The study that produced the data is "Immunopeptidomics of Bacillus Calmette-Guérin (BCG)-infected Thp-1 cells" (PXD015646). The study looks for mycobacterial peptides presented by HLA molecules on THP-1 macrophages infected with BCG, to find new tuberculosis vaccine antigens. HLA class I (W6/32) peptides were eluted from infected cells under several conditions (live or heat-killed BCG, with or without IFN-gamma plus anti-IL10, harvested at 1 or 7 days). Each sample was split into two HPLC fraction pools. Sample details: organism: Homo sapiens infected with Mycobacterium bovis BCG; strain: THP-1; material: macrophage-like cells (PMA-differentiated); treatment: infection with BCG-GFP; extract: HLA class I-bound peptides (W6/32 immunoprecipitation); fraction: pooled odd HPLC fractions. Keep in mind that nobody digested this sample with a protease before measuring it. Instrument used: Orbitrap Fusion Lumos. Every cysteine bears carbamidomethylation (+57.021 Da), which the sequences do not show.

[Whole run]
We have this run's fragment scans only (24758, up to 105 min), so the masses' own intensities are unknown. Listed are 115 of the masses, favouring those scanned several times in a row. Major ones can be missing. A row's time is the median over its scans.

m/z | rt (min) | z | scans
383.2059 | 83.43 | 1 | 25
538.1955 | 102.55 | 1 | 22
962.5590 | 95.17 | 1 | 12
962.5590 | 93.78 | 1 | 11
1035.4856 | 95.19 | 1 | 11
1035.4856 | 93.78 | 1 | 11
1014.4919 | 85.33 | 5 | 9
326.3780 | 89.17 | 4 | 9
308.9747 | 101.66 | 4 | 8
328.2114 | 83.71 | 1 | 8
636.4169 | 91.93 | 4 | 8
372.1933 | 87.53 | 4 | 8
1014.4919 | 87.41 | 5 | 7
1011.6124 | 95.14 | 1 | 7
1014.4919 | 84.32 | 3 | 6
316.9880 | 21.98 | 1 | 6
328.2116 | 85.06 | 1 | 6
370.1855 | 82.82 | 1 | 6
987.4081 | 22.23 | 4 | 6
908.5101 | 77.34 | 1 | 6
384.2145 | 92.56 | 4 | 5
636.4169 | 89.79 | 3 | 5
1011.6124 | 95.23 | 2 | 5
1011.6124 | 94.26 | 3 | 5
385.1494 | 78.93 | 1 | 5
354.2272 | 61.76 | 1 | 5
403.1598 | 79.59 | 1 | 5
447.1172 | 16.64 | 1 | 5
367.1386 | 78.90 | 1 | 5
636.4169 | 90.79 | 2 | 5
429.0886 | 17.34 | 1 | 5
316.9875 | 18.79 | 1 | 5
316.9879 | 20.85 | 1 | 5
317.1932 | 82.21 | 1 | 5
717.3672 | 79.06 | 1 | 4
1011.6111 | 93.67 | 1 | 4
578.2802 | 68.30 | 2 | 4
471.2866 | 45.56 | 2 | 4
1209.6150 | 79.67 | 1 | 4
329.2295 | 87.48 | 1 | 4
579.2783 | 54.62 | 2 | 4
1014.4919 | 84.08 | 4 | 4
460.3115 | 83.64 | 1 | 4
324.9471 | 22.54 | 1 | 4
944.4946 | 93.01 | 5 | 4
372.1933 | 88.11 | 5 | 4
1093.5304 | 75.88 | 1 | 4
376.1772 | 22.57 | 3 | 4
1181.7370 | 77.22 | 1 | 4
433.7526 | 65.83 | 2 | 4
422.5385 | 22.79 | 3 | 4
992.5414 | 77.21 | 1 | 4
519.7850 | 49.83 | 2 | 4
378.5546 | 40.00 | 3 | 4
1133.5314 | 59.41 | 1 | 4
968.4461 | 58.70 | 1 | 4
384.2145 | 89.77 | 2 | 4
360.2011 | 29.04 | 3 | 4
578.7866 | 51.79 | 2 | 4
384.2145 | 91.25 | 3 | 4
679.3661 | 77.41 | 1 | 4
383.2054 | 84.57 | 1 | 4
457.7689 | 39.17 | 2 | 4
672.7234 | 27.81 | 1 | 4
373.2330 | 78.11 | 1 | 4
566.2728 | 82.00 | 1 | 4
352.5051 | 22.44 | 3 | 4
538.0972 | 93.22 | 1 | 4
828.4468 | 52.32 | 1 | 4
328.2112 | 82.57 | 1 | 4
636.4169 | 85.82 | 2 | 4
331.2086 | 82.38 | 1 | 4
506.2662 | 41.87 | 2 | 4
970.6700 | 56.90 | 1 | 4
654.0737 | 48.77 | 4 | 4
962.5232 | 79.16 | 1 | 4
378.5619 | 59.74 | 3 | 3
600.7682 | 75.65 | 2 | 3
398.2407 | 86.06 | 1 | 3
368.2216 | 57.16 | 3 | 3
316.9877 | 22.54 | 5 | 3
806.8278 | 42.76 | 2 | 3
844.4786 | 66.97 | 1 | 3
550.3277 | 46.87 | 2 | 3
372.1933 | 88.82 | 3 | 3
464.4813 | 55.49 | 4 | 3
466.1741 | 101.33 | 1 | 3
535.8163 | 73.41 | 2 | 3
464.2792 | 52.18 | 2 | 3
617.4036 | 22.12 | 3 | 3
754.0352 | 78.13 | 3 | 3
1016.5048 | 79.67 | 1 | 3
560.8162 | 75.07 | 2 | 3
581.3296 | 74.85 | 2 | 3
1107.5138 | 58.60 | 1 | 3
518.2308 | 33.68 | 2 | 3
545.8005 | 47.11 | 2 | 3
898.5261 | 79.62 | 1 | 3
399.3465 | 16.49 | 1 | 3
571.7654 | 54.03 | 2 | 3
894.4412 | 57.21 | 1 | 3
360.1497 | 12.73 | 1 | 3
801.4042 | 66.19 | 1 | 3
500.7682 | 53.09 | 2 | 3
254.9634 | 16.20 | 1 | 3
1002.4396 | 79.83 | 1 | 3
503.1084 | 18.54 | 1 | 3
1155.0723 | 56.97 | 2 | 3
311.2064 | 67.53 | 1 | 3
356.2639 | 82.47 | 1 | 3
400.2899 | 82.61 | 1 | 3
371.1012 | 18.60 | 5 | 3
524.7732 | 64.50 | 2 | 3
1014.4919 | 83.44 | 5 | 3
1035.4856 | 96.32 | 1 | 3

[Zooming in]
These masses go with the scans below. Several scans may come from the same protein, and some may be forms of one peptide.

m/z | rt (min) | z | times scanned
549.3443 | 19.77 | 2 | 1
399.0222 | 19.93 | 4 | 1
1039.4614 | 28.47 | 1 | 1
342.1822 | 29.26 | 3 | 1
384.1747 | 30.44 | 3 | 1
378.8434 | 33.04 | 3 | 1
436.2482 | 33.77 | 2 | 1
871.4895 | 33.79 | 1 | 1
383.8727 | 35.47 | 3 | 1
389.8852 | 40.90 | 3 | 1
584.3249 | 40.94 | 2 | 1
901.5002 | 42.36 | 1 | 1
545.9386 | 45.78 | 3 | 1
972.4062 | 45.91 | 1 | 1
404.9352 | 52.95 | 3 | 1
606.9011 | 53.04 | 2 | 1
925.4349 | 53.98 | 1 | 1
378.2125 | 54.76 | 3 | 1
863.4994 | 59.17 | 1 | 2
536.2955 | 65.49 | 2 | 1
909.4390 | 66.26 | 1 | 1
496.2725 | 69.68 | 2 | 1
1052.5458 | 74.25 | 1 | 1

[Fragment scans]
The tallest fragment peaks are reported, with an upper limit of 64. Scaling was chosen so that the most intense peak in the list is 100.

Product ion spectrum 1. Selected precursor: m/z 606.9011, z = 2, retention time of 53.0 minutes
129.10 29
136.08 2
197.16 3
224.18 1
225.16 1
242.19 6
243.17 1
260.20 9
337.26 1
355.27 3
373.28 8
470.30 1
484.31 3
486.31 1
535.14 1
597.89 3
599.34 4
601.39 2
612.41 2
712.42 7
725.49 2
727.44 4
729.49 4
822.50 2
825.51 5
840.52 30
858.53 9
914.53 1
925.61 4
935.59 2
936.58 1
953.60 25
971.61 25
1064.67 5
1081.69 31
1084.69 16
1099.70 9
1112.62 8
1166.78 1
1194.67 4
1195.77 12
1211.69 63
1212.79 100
Sequence: KLIEKLDIKL
Est. probability: 99%
Annotation: b(2)-H2O = 224.18, b(2)-NH3 = 225.16, b(2) = 242.19, y(2)-NH3 = 243.17, y(2) = 260.20, b(3)-H2O = 337.26, b(3) = 355.27, y(3) = 373.28, y(4)-H2O = 470.30, b(4) = 484.31, y(8) 2+ = 486.31, p-H2O 2+ = 597.89, y(5) = 601.39, b(5) = 612.41, b(6) = 725.49, y(6) = 729.49, b(7)-H2O = 822.50, b(7) = 840.52, y(7) = 858.53, a(8) = 925.61, b(8)-H2O = 935.59, b(8)-NH3 = 936.58, b(8) = 953.60, y(8) = 971.61, b(9)-NH3 = 1064.67, b(9) = 1081.69, y(9) = 1084.69, p = 1212.79

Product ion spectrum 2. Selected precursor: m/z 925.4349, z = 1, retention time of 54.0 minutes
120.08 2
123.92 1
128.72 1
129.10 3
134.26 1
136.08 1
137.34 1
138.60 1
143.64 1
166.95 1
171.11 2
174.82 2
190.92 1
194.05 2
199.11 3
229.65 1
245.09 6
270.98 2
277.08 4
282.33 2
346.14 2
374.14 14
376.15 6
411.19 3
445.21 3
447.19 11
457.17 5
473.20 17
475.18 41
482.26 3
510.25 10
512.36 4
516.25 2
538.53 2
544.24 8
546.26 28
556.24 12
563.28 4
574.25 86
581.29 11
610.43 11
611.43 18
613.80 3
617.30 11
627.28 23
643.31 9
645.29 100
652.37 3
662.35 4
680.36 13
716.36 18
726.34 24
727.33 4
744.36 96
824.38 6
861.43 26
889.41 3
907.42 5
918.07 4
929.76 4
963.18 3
Sequence: TPM(+15.99)EVAVY
Est. probability: 99%
Annotation: imm(Y) = 136.08, a(2) = 171.11, b(2) = 199.11, internal-PM(+15.99) = 245.09, internal-M(+15.99)E = 277.08, b(3) = 346.14, internal-PM(+15.99)E = 374.14, internal-M(+15.99)EV = 376.15, b(4)-CH4SO = 411.19, a(4) = 447.19, b(4)-H2O = 457.17, internal-PM(+15.99)EV = 473.20, b(4) = 475.18, b(5)-CH4SO = 510.25, internal-PM(+15.99)EVA = 544.24, a(5) = 546.26, b(5)-H2O = 556.24, b(5) = 574.25, b(6)-CH4SO = 581.29, a(6) = 617.30, b(6)-H2O = 627.28, internal-PM(+15.99)EVAV = 643.31, b(6) = 645.29, b(7)-CH4SO = 680.36, a(7) = 716.36, b(7)-H2O = 726.34, y(6) = 727.33, b(7) = 744.36, y(7) = 824.38, p-CH4SO = 861.43, p-H2O = 907.42

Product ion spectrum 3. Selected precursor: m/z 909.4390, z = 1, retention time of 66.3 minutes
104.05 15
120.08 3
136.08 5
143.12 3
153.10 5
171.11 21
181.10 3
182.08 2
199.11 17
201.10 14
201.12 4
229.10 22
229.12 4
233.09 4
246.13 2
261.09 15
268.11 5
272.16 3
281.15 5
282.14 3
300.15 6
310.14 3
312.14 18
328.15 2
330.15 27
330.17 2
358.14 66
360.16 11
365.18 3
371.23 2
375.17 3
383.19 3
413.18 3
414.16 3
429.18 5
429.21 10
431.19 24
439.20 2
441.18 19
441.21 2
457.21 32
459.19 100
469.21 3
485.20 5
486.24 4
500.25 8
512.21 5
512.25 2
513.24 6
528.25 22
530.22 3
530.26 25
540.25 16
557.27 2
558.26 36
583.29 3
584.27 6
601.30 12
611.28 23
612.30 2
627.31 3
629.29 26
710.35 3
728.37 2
Compared with scan 2, this peptide measures about 16.00 Da lighter. Recurring here: that scan's b(2). Shifted by that mass: that scan's b(3) to 330.15, b(4) to 459.19, b(5) to 558.26, b(6) to 629.29, b(7) to 728.37.
Sequence: TPMEVAVY
Est. probability: 99%
Annotation: imm(M) = 104.05, imm(Y) = 136.08, a(2) = 171.11, y(1) = 182.08, b(2) = 199.11, internal-PM-CO = 201.10, internal-EV-CO = 201.12, internal-PM = 229.10, internal-EV = 229.12, internal-ME-CO = 233.09, internal-ME = 261.09, y(2) = 281.15, internal-EVA-H2O = 282.14, internal-EVA = 300.15, b(3) = 330.15, internal-PME = 358.14, internal-MEV = 360.16, a(4) = 431.19, b(4)-H2O = 441.18, internal-PMEV = 457.21, b(4) = 459.19, internal-PMEVA = 528.25, a(5) = 530.26, b(5)-H2O = 540.25, b(5) = 558.26, a(6) = 601.30, b(6)-H2O = 611.28, internal-PMEVAV = 627.31, b(6) = 629.29, b(7)-H2O = 710.35, b(7) = 728.37

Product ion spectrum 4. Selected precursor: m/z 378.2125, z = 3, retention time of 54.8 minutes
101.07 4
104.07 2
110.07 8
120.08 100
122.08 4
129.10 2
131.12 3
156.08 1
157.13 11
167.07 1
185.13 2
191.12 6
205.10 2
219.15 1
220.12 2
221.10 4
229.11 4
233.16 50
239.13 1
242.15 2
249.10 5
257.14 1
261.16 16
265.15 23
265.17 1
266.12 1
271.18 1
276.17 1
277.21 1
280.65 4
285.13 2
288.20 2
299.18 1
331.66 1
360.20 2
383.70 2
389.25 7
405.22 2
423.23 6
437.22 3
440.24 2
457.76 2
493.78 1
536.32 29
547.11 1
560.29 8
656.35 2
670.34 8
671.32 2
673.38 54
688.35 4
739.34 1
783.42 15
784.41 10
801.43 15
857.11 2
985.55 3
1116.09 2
Sequence: FALQHFTRL
Est. probability: 99%
Annotation: imm(Q) = 101.07, imm(H) = 110.07, imm(F) = 120.08, internal-AL-CO = 157.13, internal-AL = 185.13, a(2) = 191.12, internal-LQ = 242.15, internal-HF-CO = 257.14, internal-QH = 266.12, y(2)-NH3 = 271.18, internal-HF = 285.13, y(2) = 288.20, y(3) = 389.25, internal-FTR = 405.22, y(7) 2+ = 457.76, y(4) = 536.32, y(5)-NH3 = 656.35, y(5) = 673.38, y(6)-H2O = 783.42, y(6)-NH3 = 784.41, y(6) = 801.43, y(8) = 985.55

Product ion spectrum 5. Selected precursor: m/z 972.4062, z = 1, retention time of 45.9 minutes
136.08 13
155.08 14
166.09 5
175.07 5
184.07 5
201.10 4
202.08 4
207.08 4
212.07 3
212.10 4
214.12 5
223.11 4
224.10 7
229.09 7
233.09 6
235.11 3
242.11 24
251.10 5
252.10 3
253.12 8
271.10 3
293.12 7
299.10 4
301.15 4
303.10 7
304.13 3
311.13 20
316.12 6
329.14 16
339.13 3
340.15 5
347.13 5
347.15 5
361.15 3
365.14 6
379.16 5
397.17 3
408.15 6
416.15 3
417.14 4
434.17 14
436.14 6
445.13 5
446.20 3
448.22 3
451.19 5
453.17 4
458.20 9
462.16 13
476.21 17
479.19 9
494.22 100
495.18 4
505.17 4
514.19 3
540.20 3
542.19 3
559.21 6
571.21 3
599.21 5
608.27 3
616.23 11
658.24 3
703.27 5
Sequence: YSNNPGSSF
Est. probability: 99%
Annotation: imm(Y) = 136.08, internal-PG = 155.08, y(1) = 166.09, internal-SS = 175.07, internal-SN-H2O = 184.07, internal-NN-CO = 201.10, internal-SN = 202.08, internal-NP = 212.10, a(2) = 223.11, internal-PGS-H2O = 224.10, internal-NN = 229.09, y(2)-H2O = 235.11, internal-PGS = 242.11, b(2) = 251.10, y(2) = 253.12, internal-SNN = 316.12, internal-PGSS = 329.14, y(3) = 340.15, b(3) = 365.14, y(4)-H2O = 379.16, y(4) = 397.17, a(4) = 451.19, b(4)-NH3 = 462.16, y(5)-H2O = 476.21, b(4) = 479.19, y(5) = 494.22, b(5)-NH3 = 559.21, y(6) = 608.27, b(6)-NH3 = 616.23, b(7)-NH3 = 703.27

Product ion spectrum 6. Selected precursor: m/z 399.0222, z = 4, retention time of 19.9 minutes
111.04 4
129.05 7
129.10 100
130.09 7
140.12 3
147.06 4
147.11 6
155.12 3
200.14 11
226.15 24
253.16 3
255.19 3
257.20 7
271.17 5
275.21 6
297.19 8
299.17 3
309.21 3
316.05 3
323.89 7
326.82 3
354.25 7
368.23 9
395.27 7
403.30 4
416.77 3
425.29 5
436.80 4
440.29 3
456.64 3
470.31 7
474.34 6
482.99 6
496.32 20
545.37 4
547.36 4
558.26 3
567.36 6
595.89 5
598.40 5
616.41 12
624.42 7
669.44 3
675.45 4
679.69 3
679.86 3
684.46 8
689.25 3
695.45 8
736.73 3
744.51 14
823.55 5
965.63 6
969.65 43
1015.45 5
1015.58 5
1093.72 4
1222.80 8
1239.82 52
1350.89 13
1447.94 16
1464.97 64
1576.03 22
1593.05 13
Sequence: KPKAAKPKKAAAKKK
Est. probability: 99%
Annotation: y(1)-H2O = 129.10, y(1)-NH3 = 130.09, y(1) = 147.11, internal-KA = 200.14, b(2) = 226.15, y(2)-H2O = 257.20, internal-KAA = 271.17, y(2) = 275.21, internal-PKA = 297.19, y(9) 3+ = 323.89, b(3) = 354.25, internal-PKAA = 368.23, y(3) = 403.30, b(8)-NH3 2+ = 416.77, b(4) = 425.29, y(8) 2+ = 436.80, b(13) 3+ = 440.29, y(13) 3+ = 456.64, y(4) = 474.34, b(14) 3+ = 482.99, b(5) = 496.32, y(5) = 545.37, internal-PKKAAA = 567.36, b(12) 2+ = 595.89, y(6) = 616.41, b(6) = 624.42, y(13) 2+ = 684.46, y(7) = 744.51, y(9) = 969.65, y(12)-NH3 = 1222.80, y(12) = 1239.82, y(13)-NH3 = 1350.89, y(14)-NH3 = 1447.94, y(14) = 1464.97, p = 1593.05

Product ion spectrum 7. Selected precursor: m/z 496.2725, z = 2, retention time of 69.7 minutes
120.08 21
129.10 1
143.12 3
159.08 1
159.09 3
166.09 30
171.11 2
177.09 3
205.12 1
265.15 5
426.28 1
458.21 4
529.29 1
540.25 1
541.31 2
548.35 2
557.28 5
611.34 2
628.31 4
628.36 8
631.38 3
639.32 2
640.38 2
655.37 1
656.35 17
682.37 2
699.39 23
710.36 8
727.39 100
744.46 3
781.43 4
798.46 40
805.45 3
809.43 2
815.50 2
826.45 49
Sequence: WDRVVAVF
Est. probability: 99%
Annotation: imm(F) = 120.08, internal-VA-CO = 143.12, imm(W) = 159.09, y(1) = 166.09, internal-VA = 171.11, y(2) = 265.15, internal-RVVA = 426.28, b(3) = 458.21, a(4) = 529.29, b(4)-NH3 = 540.25, b(4) = 557.28, a(5) = 628.36, b(5)-NH3 = 639.32, b(5) = 656.35, a(6) = 699.39, b(6)-NH3 = 710.36, b(6) = 727.39, a(7) = 798.46, y(7) = 805.45, b(7)-NH3 = 809.43, b(7) = 826.45

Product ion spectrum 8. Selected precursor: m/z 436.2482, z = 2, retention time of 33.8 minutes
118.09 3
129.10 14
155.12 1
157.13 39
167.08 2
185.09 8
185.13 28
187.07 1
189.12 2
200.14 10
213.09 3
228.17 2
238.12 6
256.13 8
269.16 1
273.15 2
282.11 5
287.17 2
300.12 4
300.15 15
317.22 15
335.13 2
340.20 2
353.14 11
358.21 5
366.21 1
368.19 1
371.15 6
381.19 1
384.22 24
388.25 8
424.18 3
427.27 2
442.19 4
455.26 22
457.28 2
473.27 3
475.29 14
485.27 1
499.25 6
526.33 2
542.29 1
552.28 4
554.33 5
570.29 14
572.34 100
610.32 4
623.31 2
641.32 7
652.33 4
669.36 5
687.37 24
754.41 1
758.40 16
Sequence: LADPSAKAV
Est. probability: 99%
Annotation: y(1) = 118.09, a(2) = 157.13, internal-PS-H2O = 167.08, internal-PS = 185.09, b(2) = 185.13, internal-AD = 187.07, y(2) = 189.12, internal-AK = 200.14, internal-DP = 213.09, internal-PSA-H2O = 238.12, internal-PSA = 256.13, internal-SAK-H2O = 269.16, internal-DPS-H2O = 282.11, internal-SAK = 287.17, internal-DPS = 300.12, b(3) = 300.15, y(3) = 317.22, internal-SAKA = 358.21, internal-ADPS = 371.15, internal-PSAK = 384.22, y(4) = 388.25, internal-PSAKA = 455.26, y(5)-H2O = 457.28, y(5) = 475.29, y(6)-H2O = 554.33, y(6) = 572.34, y(7)-H2O = 669.36, y(7) = 687.37, b(8) = 754.41, y(8) = 758.40

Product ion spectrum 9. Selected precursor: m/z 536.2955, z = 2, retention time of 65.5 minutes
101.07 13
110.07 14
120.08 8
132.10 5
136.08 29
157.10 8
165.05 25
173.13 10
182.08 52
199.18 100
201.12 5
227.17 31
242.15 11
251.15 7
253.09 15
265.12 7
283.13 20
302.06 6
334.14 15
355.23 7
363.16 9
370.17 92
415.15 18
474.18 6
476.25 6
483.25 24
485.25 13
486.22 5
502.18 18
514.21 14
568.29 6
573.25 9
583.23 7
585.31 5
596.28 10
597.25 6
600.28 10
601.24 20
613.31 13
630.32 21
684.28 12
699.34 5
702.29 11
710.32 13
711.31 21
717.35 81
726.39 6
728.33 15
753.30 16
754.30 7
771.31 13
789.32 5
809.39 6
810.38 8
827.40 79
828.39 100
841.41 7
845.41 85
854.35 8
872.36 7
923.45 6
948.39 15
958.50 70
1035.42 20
Sequence: ILQSFIHDV
Est. probability: 99%
Annotation: imm(Q) = 101.07, imm(H) = 110.07, imm(F) = 120.08, a(2) = 199.18, b(2) = 227.17, internal-LQ = 242.15, internal-IH = 251.15, internal-HD = 253.09, b(3) = 355.23, internal-QSF = 363.16, y(3) = 370.17, internal-LQSF = 476.25, y(4) = 483.25, internal-SFIH = 485.25, y(5) = 630.32, y(6)-H2O = 699.34, y(6) = 717.35, y(7)-H2O = 827.40, y(7)-NH3 = 828.39, y(7) = 845.41, y(8) = 958.50

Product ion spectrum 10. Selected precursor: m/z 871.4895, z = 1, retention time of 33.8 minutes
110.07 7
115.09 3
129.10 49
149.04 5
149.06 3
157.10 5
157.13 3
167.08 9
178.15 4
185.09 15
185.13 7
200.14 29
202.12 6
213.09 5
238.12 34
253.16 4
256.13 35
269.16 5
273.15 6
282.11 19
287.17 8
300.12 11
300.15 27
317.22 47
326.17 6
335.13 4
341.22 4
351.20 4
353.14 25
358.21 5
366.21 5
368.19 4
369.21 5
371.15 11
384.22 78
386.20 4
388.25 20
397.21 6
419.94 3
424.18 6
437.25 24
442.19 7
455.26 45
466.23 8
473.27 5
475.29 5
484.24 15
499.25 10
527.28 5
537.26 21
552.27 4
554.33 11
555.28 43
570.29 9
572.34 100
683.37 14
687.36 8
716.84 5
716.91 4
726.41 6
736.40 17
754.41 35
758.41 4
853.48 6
The same neutral mass as scan 8, at another charge and at about the same time. The peaks in common include scan 8's b(2), b(3), b(8), y(3), y(4), y(5), y(6) and y(7).
Sequence: LADPSAKAV
Est. probability: 99%
Annotation: internal-PS-CO = 157.10, a(2) = 157.13, internal-PS-H2O = 167.08, internal-PS = 185.09, b(2) = 185.13, internal-AK = 200.14, internal-DP = 213.09, internal-PSA-H2O = 238.12, internal-PSA = 256.13, internal-SAK-H2O = 269.16, internal-DPS-H2O = 282.11, internal-SAK = 287.17, internal-DPS = 300.12, b(3) = 300.15, y(3) = 317.22, internal-SAKA = 358.21, a(4) = 369.21, internal-ADPS = 371.15, internal-PSAK = 384.22, y(4) = 388.25, b(4) = 397.21, internal-PSAKA = 455.26, b(5)-H2O = 466.23, y(5) = 475.29, b(5) = 484.24, a(6) = 527.28, b(6)-H2O = 537.26, y(6)-H2O = 554.33, b(6) = 555.28, y(6) = 572.34, b(7) = 683.37, y(7) = 687.36, a(8) = 726.41, b(8)-H2O = 736.40, b(8) = 754.41, p-H2O = 853.48

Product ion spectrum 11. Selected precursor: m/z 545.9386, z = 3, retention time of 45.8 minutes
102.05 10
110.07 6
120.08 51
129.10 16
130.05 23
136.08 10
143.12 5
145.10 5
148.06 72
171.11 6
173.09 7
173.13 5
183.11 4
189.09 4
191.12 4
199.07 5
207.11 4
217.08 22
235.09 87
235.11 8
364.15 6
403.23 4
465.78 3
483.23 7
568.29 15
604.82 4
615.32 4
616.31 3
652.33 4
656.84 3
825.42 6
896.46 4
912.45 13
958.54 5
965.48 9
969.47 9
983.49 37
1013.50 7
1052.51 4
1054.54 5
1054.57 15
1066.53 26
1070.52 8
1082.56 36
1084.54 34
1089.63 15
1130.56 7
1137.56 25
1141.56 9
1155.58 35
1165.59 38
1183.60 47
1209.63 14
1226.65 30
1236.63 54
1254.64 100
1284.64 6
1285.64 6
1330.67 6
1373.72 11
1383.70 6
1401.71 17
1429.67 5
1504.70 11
Sequence: LGPYHKESAVTAFSE
Est. probability: 99%
Annotation: imm(E) = 102.05, imm(H) = 110.07, imm(F) = 120.08, y(1)-H2O = 130.05, imm(Y) = 136.08, a(2) = 143.12, internal-TA-CO = 145.10, y(1) = 148.06, b(2) = 171.11, internal-TA = 173.09, internal-FS-CO = 207.11, y(2)-H2O = 217.08, y(2) = 235.09, internal-FS = 235.11, y(3)-H2O = 364.15, b(5) = 568.29, b(7) = 825.42, b(8) = 912.45, b(9)-H2O = 965.48, b(9) = 983.49, a(10) = 1054.57, b(10) = 1082.56, b(11)-H2O = 1165.59, b(11) = 1183.60, a(12) = 1226.65, b(12)-H2O = 1236.63, b(12) = 1254.64, a(13) = 1373.72, b(13)-H2O = 1383.70, b(13) = 1401.71, y(14)-H2O = 1504.70

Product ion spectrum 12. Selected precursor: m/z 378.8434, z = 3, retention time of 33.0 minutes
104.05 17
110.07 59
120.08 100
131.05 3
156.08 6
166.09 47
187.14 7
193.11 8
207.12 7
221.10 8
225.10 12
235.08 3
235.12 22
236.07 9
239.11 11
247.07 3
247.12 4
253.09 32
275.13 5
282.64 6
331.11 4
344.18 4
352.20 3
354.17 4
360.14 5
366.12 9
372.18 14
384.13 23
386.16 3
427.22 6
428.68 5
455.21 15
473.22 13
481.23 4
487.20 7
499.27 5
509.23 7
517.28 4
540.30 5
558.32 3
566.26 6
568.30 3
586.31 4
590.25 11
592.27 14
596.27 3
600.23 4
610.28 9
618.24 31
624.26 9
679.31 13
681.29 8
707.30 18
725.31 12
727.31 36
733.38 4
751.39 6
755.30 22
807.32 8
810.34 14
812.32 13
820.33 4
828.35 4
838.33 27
Sequence: MDHPHHTLF
Est. probability: 99%
Annotation: imm(M) = 104.05, imm(H) = 110.07, imm(F) = 120.08, y(1) = 166.09, internal-HP-CO = 207.12, internal-HT-H2O = 221.10, internal-DH-CO = 225.10, internal-HP = 235.12, internal-HT = 239.11, b(2) = 247.07, internal-DH = 253.09, internal-HH = 275.13, internal-HTL = 352.20, b(3)-H2O = 366.12, internal-HPH = 372.18, b(3) = 384.13, b(7) 2+ = 428.68, internal-PHHT = 473.22, internal-DHPH = 487.20, y(4)-H2O = 499.27, y(4) = 517.28, internal-PHHTL = 586.31, a(5) = 590.25, b(5)-H2O = 600.23, b(5) = 618.24, a(6) = 727.31, y(6)-H2O = 733.38, y(6) = 751.39, b(6) = 755.30, b(7)-H2O = 838.33

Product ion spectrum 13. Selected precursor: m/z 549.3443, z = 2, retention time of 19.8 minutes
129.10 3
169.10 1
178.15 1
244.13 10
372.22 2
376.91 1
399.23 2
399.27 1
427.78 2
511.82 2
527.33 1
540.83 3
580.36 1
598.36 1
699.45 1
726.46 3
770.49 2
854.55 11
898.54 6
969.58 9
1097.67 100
Sequence: KAGAAKAKKPAG
Est. probability: 99%
Annotation: y(3) = 244.13, y(4) = 372.22, b(5) = 399.23, internal-AKAK = 399.27, b(9) 2+ = 427.78, b(11) 2+ = 511.82, b(6) = 527.33, p-NH3 2+ = 540.83, b(7)-H2O = 580.36, b(7) = 598.36, y(7) = 699.45, b(8) = 726.46, y(8) = 770.49, b(9) = 854.55, y(10) = 898.54, y(11) = 969.58, p = 1097.67

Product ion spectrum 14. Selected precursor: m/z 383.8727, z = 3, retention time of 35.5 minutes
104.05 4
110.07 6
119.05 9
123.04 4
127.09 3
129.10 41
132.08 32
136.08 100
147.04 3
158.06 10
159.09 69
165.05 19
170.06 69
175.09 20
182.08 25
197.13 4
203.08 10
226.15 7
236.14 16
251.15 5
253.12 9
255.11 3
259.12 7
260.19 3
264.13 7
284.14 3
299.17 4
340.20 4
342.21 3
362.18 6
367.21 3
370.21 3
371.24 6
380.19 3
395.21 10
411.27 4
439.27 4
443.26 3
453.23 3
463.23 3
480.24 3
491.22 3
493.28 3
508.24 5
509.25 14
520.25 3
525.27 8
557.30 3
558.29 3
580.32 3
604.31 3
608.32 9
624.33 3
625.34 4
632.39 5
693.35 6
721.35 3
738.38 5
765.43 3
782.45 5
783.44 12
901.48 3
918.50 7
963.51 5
Sequence: WPKNVKTNY
Est. probability: 99%
Annotation: imm(Y) = 136.08, imm(W) = 159.09, y(1) = 182.08, b(2) = 284.14, internal-PKN = 340.20, internal-KNV = 342.21, b(3)-NH3 = 395.21, internal-PKNV = 439.27, internal-NVKT = 443.26, y(4)-NH3 = 508.24, b(4)-NH3 = 509.25, y(4) = 525.27, b(5)-NH3 = 608.32, y(5) = 624.33, b(5) = 625.34, y(6)-NH3 = 721.35, y(6) = 738.38, y(8) = 963.51

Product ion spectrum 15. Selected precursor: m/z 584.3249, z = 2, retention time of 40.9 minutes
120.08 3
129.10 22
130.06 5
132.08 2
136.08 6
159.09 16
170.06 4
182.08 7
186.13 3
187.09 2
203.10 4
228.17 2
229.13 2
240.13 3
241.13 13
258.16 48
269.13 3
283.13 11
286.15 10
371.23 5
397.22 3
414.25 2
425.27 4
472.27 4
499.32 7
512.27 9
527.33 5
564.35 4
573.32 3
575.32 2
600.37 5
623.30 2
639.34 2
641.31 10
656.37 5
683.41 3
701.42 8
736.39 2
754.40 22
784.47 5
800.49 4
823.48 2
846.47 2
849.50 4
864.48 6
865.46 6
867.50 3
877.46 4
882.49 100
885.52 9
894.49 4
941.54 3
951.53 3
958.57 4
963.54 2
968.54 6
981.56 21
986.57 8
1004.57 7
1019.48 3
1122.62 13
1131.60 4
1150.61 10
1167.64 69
Sequence: WVKLEKTTY
Est. probability: 99%
Annotation: imm(Y) = 136.08, imm(W) = 159.09, y(1) = 182.08, internal-TT = 203.10, internal-VK = 228.17, a(2) = 258.16, y(2) = 283.13, b(2) = 286.15, internal-KLE = 371.23, b(3)-NH3 = 397.22, b(3) = 414.25, internal-LEKT = 472.27, internal-KLEK = 499.32, y(4) = 512.27, b(4) = 527.33, p-H2O 2+ = 575.32, y(5)-H2O = 623.30, b(5)-NH3 = 639.34, y(5) = 641.31, b(5) = 656.37, y(6)-H2O = 736.39, y(6) = 754.40, b(6) = 784.47, y(7)-H2O = 864.48, y(7)-NH3 = 865.46, b(7)-H2O = 867.50, y(7) = 882.49, b(7) = 885.52, a(8) = 958.57, y(8)-H2O = 963.54, y(8) = 981.56, b(8) = 986.57, p = 1167.64

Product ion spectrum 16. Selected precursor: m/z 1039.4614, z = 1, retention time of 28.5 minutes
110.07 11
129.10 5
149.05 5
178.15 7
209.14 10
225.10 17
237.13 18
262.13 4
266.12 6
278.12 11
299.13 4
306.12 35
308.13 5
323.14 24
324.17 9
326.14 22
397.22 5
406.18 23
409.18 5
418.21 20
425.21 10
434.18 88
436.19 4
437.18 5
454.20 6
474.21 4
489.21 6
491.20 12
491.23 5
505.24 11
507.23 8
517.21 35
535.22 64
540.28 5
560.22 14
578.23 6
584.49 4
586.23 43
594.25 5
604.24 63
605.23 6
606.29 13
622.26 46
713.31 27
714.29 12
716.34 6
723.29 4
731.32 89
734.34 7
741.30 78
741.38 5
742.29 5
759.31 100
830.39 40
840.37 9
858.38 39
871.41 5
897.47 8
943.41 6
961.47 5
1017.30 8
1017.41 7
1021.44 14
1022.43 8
Sequence: (-17.03)-QGHQTSHVY
Est. probability: 99%
Annotation: imm(H) = 110.07, internal-HV-CO = 209.14, internal-SH = 225.10, internal-HV = 237.13, internal-HQ = 266.12, a(3) = 278.12, b(3) = 306.12, internal-TSH-H2O = 308.13, internal-GHQ = 323.14, internal-SHV = 324.17, internal-TSH = 326.14, a(4) = 406.18, y(3) = 418.21, internal-TSHV = 425.21, b(4) = 434.18, internal-HQTS = 454.20, y(4) = 505.24, a(5) = 507.23, b(5)-H2O = 517.21, b(5) = 535.22, b(6)-H2O = 604.24, b(6)-NH3 = 605.23, y(5) = 606.29, b(6) = 622.26, y(6)-H2O = 716.34, a(7) = 731.32, y(6) = 734.34, b(7)-H2O = 741.30, b(7)-NH3 = 742.29, b(7) = 759.31, a(8) = 830.39, b(8)-H2O = 840.37, b(8) = 858.38, y(7) = 871.41, p-H2O = 1021.44, p-NH3 = 1022.43

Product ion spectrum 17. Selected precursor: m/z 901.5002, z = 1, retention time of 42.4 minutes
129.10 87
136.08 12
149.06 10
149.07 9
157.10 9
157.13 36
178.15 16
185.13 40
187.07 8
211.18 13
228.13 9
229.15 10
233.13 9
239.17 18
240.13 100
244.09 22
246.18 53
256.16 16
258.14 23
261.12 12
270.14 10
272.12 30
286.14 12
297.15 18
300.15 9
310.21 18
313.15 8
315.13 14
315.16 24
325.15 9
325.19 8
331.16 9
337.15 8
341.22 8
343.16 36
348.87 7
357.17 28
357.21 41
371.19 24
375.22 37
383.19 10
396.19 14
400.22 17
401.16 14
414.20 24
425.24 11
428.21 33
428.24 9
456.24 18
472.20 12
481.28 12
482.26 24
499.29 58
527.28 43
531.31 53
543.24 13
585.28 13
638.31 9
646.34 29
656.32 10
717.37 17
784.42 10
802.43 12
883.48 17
Sequence: LAADGVEKV
Est. probability: 99%
Annotation: a(2) = 157.13, b(2) = 185.13, internal-ADG = 244.09, y(2) = 246.18, b(3) = 256.16, internal-DGV = 272.12, internal-GVE = 286.14, internal-AADG = 315.13, internal-ADGV = 343.16, y(3)-H2O = 357.21, b(4) = 371.19, y(3) = 375.22, a(5) = 400.22, internal-DGVE = 401.16, b(5) = 428.21, a(6) = 499.29, b(6) = 527.28, y(5) = 531.31, b(7)-H2O = 638.31, y(6) = 646.34, b(7) = 656.32, y(7) = 717.37, b(8) = 784.42, p-H2O = 883.48

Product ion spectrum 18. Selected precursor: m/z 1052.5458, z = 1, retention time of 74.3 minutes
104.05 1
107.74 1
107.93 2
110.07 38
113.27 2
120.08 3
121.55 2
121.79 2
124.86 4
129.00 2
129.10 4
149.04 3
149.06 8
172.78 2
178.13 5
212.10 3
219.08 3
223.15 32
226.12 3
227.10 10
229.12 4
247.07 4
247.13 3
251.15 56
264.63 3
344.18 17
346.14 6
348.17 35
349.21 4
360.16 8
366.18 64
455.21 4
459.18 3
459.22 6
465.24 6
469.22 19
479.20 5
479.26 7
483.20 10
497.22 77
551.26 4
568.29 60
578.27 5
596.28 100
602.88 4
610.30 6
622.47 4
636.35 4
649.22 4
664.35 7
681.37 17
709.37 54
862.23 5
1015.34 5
Sequence: HLDMVLPEV
Est. probability: 99%
Annotation: imm(M) = 104.05, imm(H) = 110.07, internal-DM-CO = 219.08, a(2) = 223.15, internal-PE = 227.10, y(2)-H2O = 229.12, internal-DM = 247.07, y(2) = 247.13, b(2) = 251.15, y(3) = 344.18, internal-DMV = 346.14, internal-LDM = 360.16, b(3) = 366.18, internal-LDMV = 459.22, a(4) = 469.22, b(4)-H2O = 479.20, b(4) = 497.22, a(5) = 568.29, b(5)-H2O = 578.27, b(5) = 596.28, a(6) = 681.37, b(6) = 709.37

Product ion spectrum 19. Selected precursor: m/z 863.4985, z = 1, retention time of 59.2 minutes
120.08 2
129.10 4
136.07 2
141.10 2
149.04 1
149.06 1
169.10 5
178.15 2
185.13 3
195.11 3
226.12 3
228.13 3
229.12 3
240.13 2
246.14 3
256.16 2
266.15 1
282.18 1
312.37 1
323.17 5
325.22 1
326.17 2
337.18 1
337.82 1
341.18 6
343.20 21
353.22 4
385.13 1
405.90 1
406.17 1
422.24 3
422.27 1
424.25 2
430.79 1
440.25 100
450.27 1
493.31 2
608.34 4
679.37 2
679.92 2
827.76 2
Sequence: ALAPAPPQV
Est. probability: 98%
Annotation: internal-AP-CO = 141.10, internal-AP = 169.10, b(2) = 185.13, internal-PP = 195.11, internal-PQ = 226.12, y(2)-H2O = 228.13, internal-APA = 240.13, y(2) = 246.14, b(3) = 256.16, internal-PAP = 266.15, internal-LAP = 282.18, internal-PPQ = 323.17, a(4) = 325.22, internal-APAP = 337.18, y(3) = 343.20, b(4) = 353.22, y(4)-H2O = 422.24, b(5) = 424.25, y(4) = 440.25, y(6) = 608.34, y(7) = 679.37

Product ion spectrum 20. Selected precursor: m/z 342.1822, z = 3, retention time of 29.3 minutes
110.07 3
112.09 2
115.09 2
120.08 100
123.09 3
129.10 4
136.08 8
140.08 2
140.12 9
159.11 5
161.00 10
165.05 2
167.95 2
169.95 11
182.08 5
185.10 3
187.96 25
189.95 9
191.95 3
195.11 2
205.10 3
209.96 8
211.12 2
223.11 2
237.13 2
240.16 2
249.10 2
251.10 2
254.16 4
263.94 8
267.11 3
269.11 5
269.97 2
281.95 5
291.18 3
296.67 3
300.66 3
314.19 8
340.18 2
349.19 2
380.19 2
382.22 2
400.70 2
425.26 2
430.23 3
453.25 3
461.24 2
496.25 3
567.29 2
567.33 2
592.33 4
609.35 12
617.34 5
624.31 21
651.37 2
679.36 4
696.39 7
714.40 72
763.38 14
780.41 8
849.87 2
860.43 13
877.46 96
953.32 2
Sequence: FPRGAARSY
Est. probability: 99%
Annotation: imm(R-NH3) = 112.09, imm(F) = 120.08, imm(Y) = 136.08, y(1) = 182.08, y(2)-H2O = 251.10, internal-PR = 254.16, y(2) = 269.11, b(6) 2+ = 300.66, internal-PRGA = 382.22, y(8)-H2O 2+ = 430.23, internal-PRGAA = 453.25, y(4) = 496.25, y(5) = 567.29, internal-PRGAAR = 609.35, y(6) = 624.31, y(7)-NH3 = 763.38, y(7) = 780.41, y(8)-NH3 = 860.43, y(8) = 877.46

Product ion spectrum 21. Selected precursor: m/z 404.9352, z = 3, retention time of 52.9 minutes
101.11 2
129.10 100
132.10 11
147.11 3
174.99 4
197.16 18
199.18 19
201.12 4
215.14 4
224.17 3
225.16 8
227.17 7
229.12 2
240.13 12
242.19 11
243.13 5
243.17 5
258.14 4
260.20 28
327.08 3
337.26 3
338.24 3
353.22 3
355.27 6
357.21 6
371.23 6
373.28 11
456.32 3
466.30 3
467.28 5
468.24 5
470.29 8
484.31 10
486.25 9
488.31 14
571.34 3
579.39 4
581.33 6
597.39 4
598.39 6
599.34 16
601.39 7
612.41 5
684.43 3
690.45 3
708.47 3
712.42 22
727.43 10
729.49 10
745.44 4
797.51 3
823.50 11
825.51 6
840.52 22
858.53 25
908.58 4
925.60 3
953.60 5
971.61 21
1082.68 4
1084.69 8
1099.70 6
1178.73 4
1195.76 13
The same neutral mass as scan 1, in a different charge state and at about the same time. Shared peaks include that scan's b(8), y(2), y(3), y(5), y(6), y(7), y(8) and y(9).
Sequence: KLIEKLDIKL
Est. probability: 99%
Annotation: a(1) = 101.11, y(1) = 132.10, internal-LI-CO = 199.18, internal-LD-CO = 201.12, internal-IE-CO = 215.14, b(2)-H2O = 224.17, b(2)-NH3 = 225.16, internal-LI = 227.17, internal-LD = 229.12, internal-EK-H2O = 240.13, b(2) = 242.19, internal-IE = 243.13, y(2)-NH3 = 243.17, internal-EK = 258.14, y(2) = 260.20, b(3)-H2O = 337.26, b(3)-NH3 = 338.24, internal-IEK-H2O = 353.22, b(3) = 355.27, internal-KLD = 357.21, internal-IEK = 371.23, y(3) = 373.28, a(4) = 456.32, b(4)-H2O = 466.30, b(4)-NH3 = 467.28, y(4)-H2O = 470.29, b(4) = 484.31, internal-EKLD = 486.25, y(4) = 488.31, y(5) = 601.39, b(5) = 612.41, y(6) = 729.49, b(7)-NH3 = 823.50, b(7) = 840.52, y(7) = 858.53, a(8) = 925.60, b(8) = 953.60, y(8) = 971.61, y(9) = 1084.69

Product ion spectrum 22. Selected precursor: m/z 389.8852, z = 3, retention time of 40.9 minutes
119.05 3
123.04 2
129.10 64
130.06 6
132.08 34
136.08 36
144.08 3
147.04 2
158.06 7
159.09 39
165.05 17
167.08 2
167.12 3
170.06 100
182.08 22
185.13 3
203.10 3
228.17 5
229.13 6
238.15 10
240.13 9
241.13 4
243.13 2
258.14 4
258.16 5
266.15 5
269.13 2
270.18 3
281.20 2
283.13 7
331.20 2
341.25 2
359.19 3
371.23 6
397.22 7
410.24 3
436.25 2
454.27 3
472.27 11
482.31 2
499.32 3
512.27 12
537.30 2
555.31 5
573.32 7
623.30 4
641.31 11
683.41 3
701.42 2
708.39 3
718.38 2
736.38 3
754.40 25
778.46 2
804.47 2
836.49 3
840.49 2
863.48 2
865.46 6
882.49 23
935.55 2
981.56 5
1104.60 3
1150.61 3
The same neutral mass as scan 15, at another charge and at about the same time. Shared peaks include scan 15's y(1), y(2), y(4), y(5), y(6), y(7) and y(8).
Sequence: WVKLEKTTY
Est. probability: 99%
Annotation: imm(Y) = 136.08, imm(W) = 159.09, y(1) = 182.08, a(2) = 258.16, y(2) = 283.13, internal-KTT = 331.20, internal-VKL = 341.25, internal-EKT = 359.19, internal-KLE = 371.23, b(3)-NH3 = 397.22, internal-LEKT = 472.27, internal-KLEK = 499.32, y(4) = 512.27, y(5)-H2O = 623.30, y(5) = 641.31, y(6)-H2O = 736.38, y(6) = 754.40, y(7)-NH3 = 865.46, y(7) = 882.49, y(8) = 981.56

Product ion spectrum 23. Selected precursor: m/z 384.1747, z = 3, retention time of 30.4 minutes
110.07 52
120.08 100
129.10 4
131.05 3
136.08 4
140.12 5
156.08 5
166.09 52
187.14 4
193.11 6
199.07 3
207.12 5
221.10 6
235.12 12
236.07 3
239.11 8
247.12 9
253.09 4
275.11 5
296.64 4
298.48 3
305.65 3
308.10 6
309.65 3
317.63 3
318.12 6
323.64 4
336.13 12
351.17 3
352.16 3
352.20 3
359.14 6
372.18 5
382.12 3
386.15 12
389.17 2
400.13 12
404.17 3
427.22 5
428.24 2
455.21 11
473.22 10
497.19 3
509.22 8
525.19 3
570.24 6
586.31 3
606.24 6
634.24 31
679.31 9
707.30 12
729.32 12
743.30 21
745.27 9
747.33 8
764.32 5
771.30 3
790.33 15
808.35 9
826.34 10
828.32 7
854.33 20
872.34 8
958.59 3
Against scan 12, the neutral mass is about 15.99 Da heavier. Shared peaks include scan 12's y(1). Shifted by that mass: scan 12's b(3) to 400.13, b(5) to 634.24, b(6) to 771.30.
Sequence: M(+15.99)DHPHHTLF
Est. probability: 99%
Annotation: imm(H) = 110.07, imm(F) = 120.08, y(1) = 166.09, b(2)-CH4SO = 199.07, internal-HP-CO = 207.12, internal-HT-H2O = 221.10, internal-HP = 235.12, internal-HT = 239.11, internal-DH = 253.09, b(5) 2+ = 317.63, b(3)-CH4SO = 336.13, internal-HTL = 352.20, internal-HPH = 372.18, b(3)-H2O = 382.12, b(6) 2+ = 386.15, b(3) = 400.13, internal-PHHT = 473.22, b(5)-CH4SO = 570.24, internal-PHHTL = 586.31, a(5) = 606.24, b(5) = 634.24, b(6)-CH4SO = 707.30, a(6) = 743.30, b(6) = 771.30, b(7)-CH4SO = 808.35, b(7)-H2O = 854.33, b(7) = 872.34

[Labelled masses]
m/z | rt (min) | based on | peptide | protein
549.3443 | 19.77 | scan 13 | KAGAAKAKKPAG | H1-4 (or a close relative)
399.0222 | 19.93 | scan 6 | KPKAAKPKKAAAKKK | H1-4
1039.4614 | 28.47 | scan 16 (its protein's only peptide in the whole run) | (-17.03)-QGHQTSHVY | TAB2 (rests on one peptide)
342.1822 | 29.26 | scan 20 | FPRGAARSY | LRCH4
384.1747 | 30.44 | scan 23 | M(+15.99)DHPHHTLF | ATM
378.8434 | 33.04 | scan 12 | MDHPHHTLF | ATM
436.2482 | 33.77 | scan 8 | LADPSAKAV | TNKS (or a close relative)
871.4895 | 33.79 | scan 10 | LADPSAKAV | TNKS (or a close relative)
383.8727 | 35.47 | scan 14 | WPKNVKTNY | CDC73
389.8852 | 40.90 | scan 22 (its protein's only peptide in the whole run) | WVKLEKTTY | NUDT5 (rests on one peptide)
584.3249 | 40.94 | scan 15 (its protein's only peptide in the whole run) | WVKLEKTTY | NUDT5 (rests on one peptide)
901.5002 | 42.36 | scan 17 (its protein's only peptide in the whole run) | LAADGVEKV | Peptidase C56 (A0A329LU41) (rests on one peptide)
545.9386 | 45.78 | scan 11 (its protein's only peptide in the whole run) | LGPYHKESAVTAFSE | ST14 (rests on one peptide)
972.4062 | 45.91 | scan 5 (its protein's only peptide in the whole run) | YSNNPGSSF | MS4A7 (rests on one peptide)
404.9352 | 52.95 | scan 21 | KLIEKLDIKL | EEF2
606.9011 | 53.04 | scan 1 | KLIEKLDIKL | EEF2
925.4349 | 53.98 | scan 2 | TPM(+15.99)EVAVY | TSC22D3
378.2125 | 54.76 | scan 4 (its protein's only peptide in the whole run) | FALQHFTRL | PRKAR2B (rests on one peptide)
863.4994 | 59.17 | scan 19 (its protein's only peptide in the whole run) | ALAPAPPQV | RELA (rests on one peptide)
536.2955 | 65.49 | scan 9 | ILQSFIHDV | SATB2
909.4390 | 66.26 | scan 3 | TPMEVAVY | TSC22D3
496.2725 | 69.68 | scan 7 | WDRVVAVF | CDC73
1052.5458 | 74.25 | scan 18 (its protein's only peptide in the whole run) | HLDMVLPEV | IP6K1 (rests on one peptide)

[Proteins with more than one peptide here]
- Scans 6 and 13: 2 peptides of Histone H1.4 (H1-4, P10412, Homo sapiens). These scans cover residues 122-133 and 205-219 of its 219 residues. 1 of the peptides could also come from a close relative.
- Scans 7 and 14: 2 peptides of Parafibromin (CDC73, Q6P1J9, Homo sapiens). These scans cover residues 32-40 and 439-446 of its 531 residues.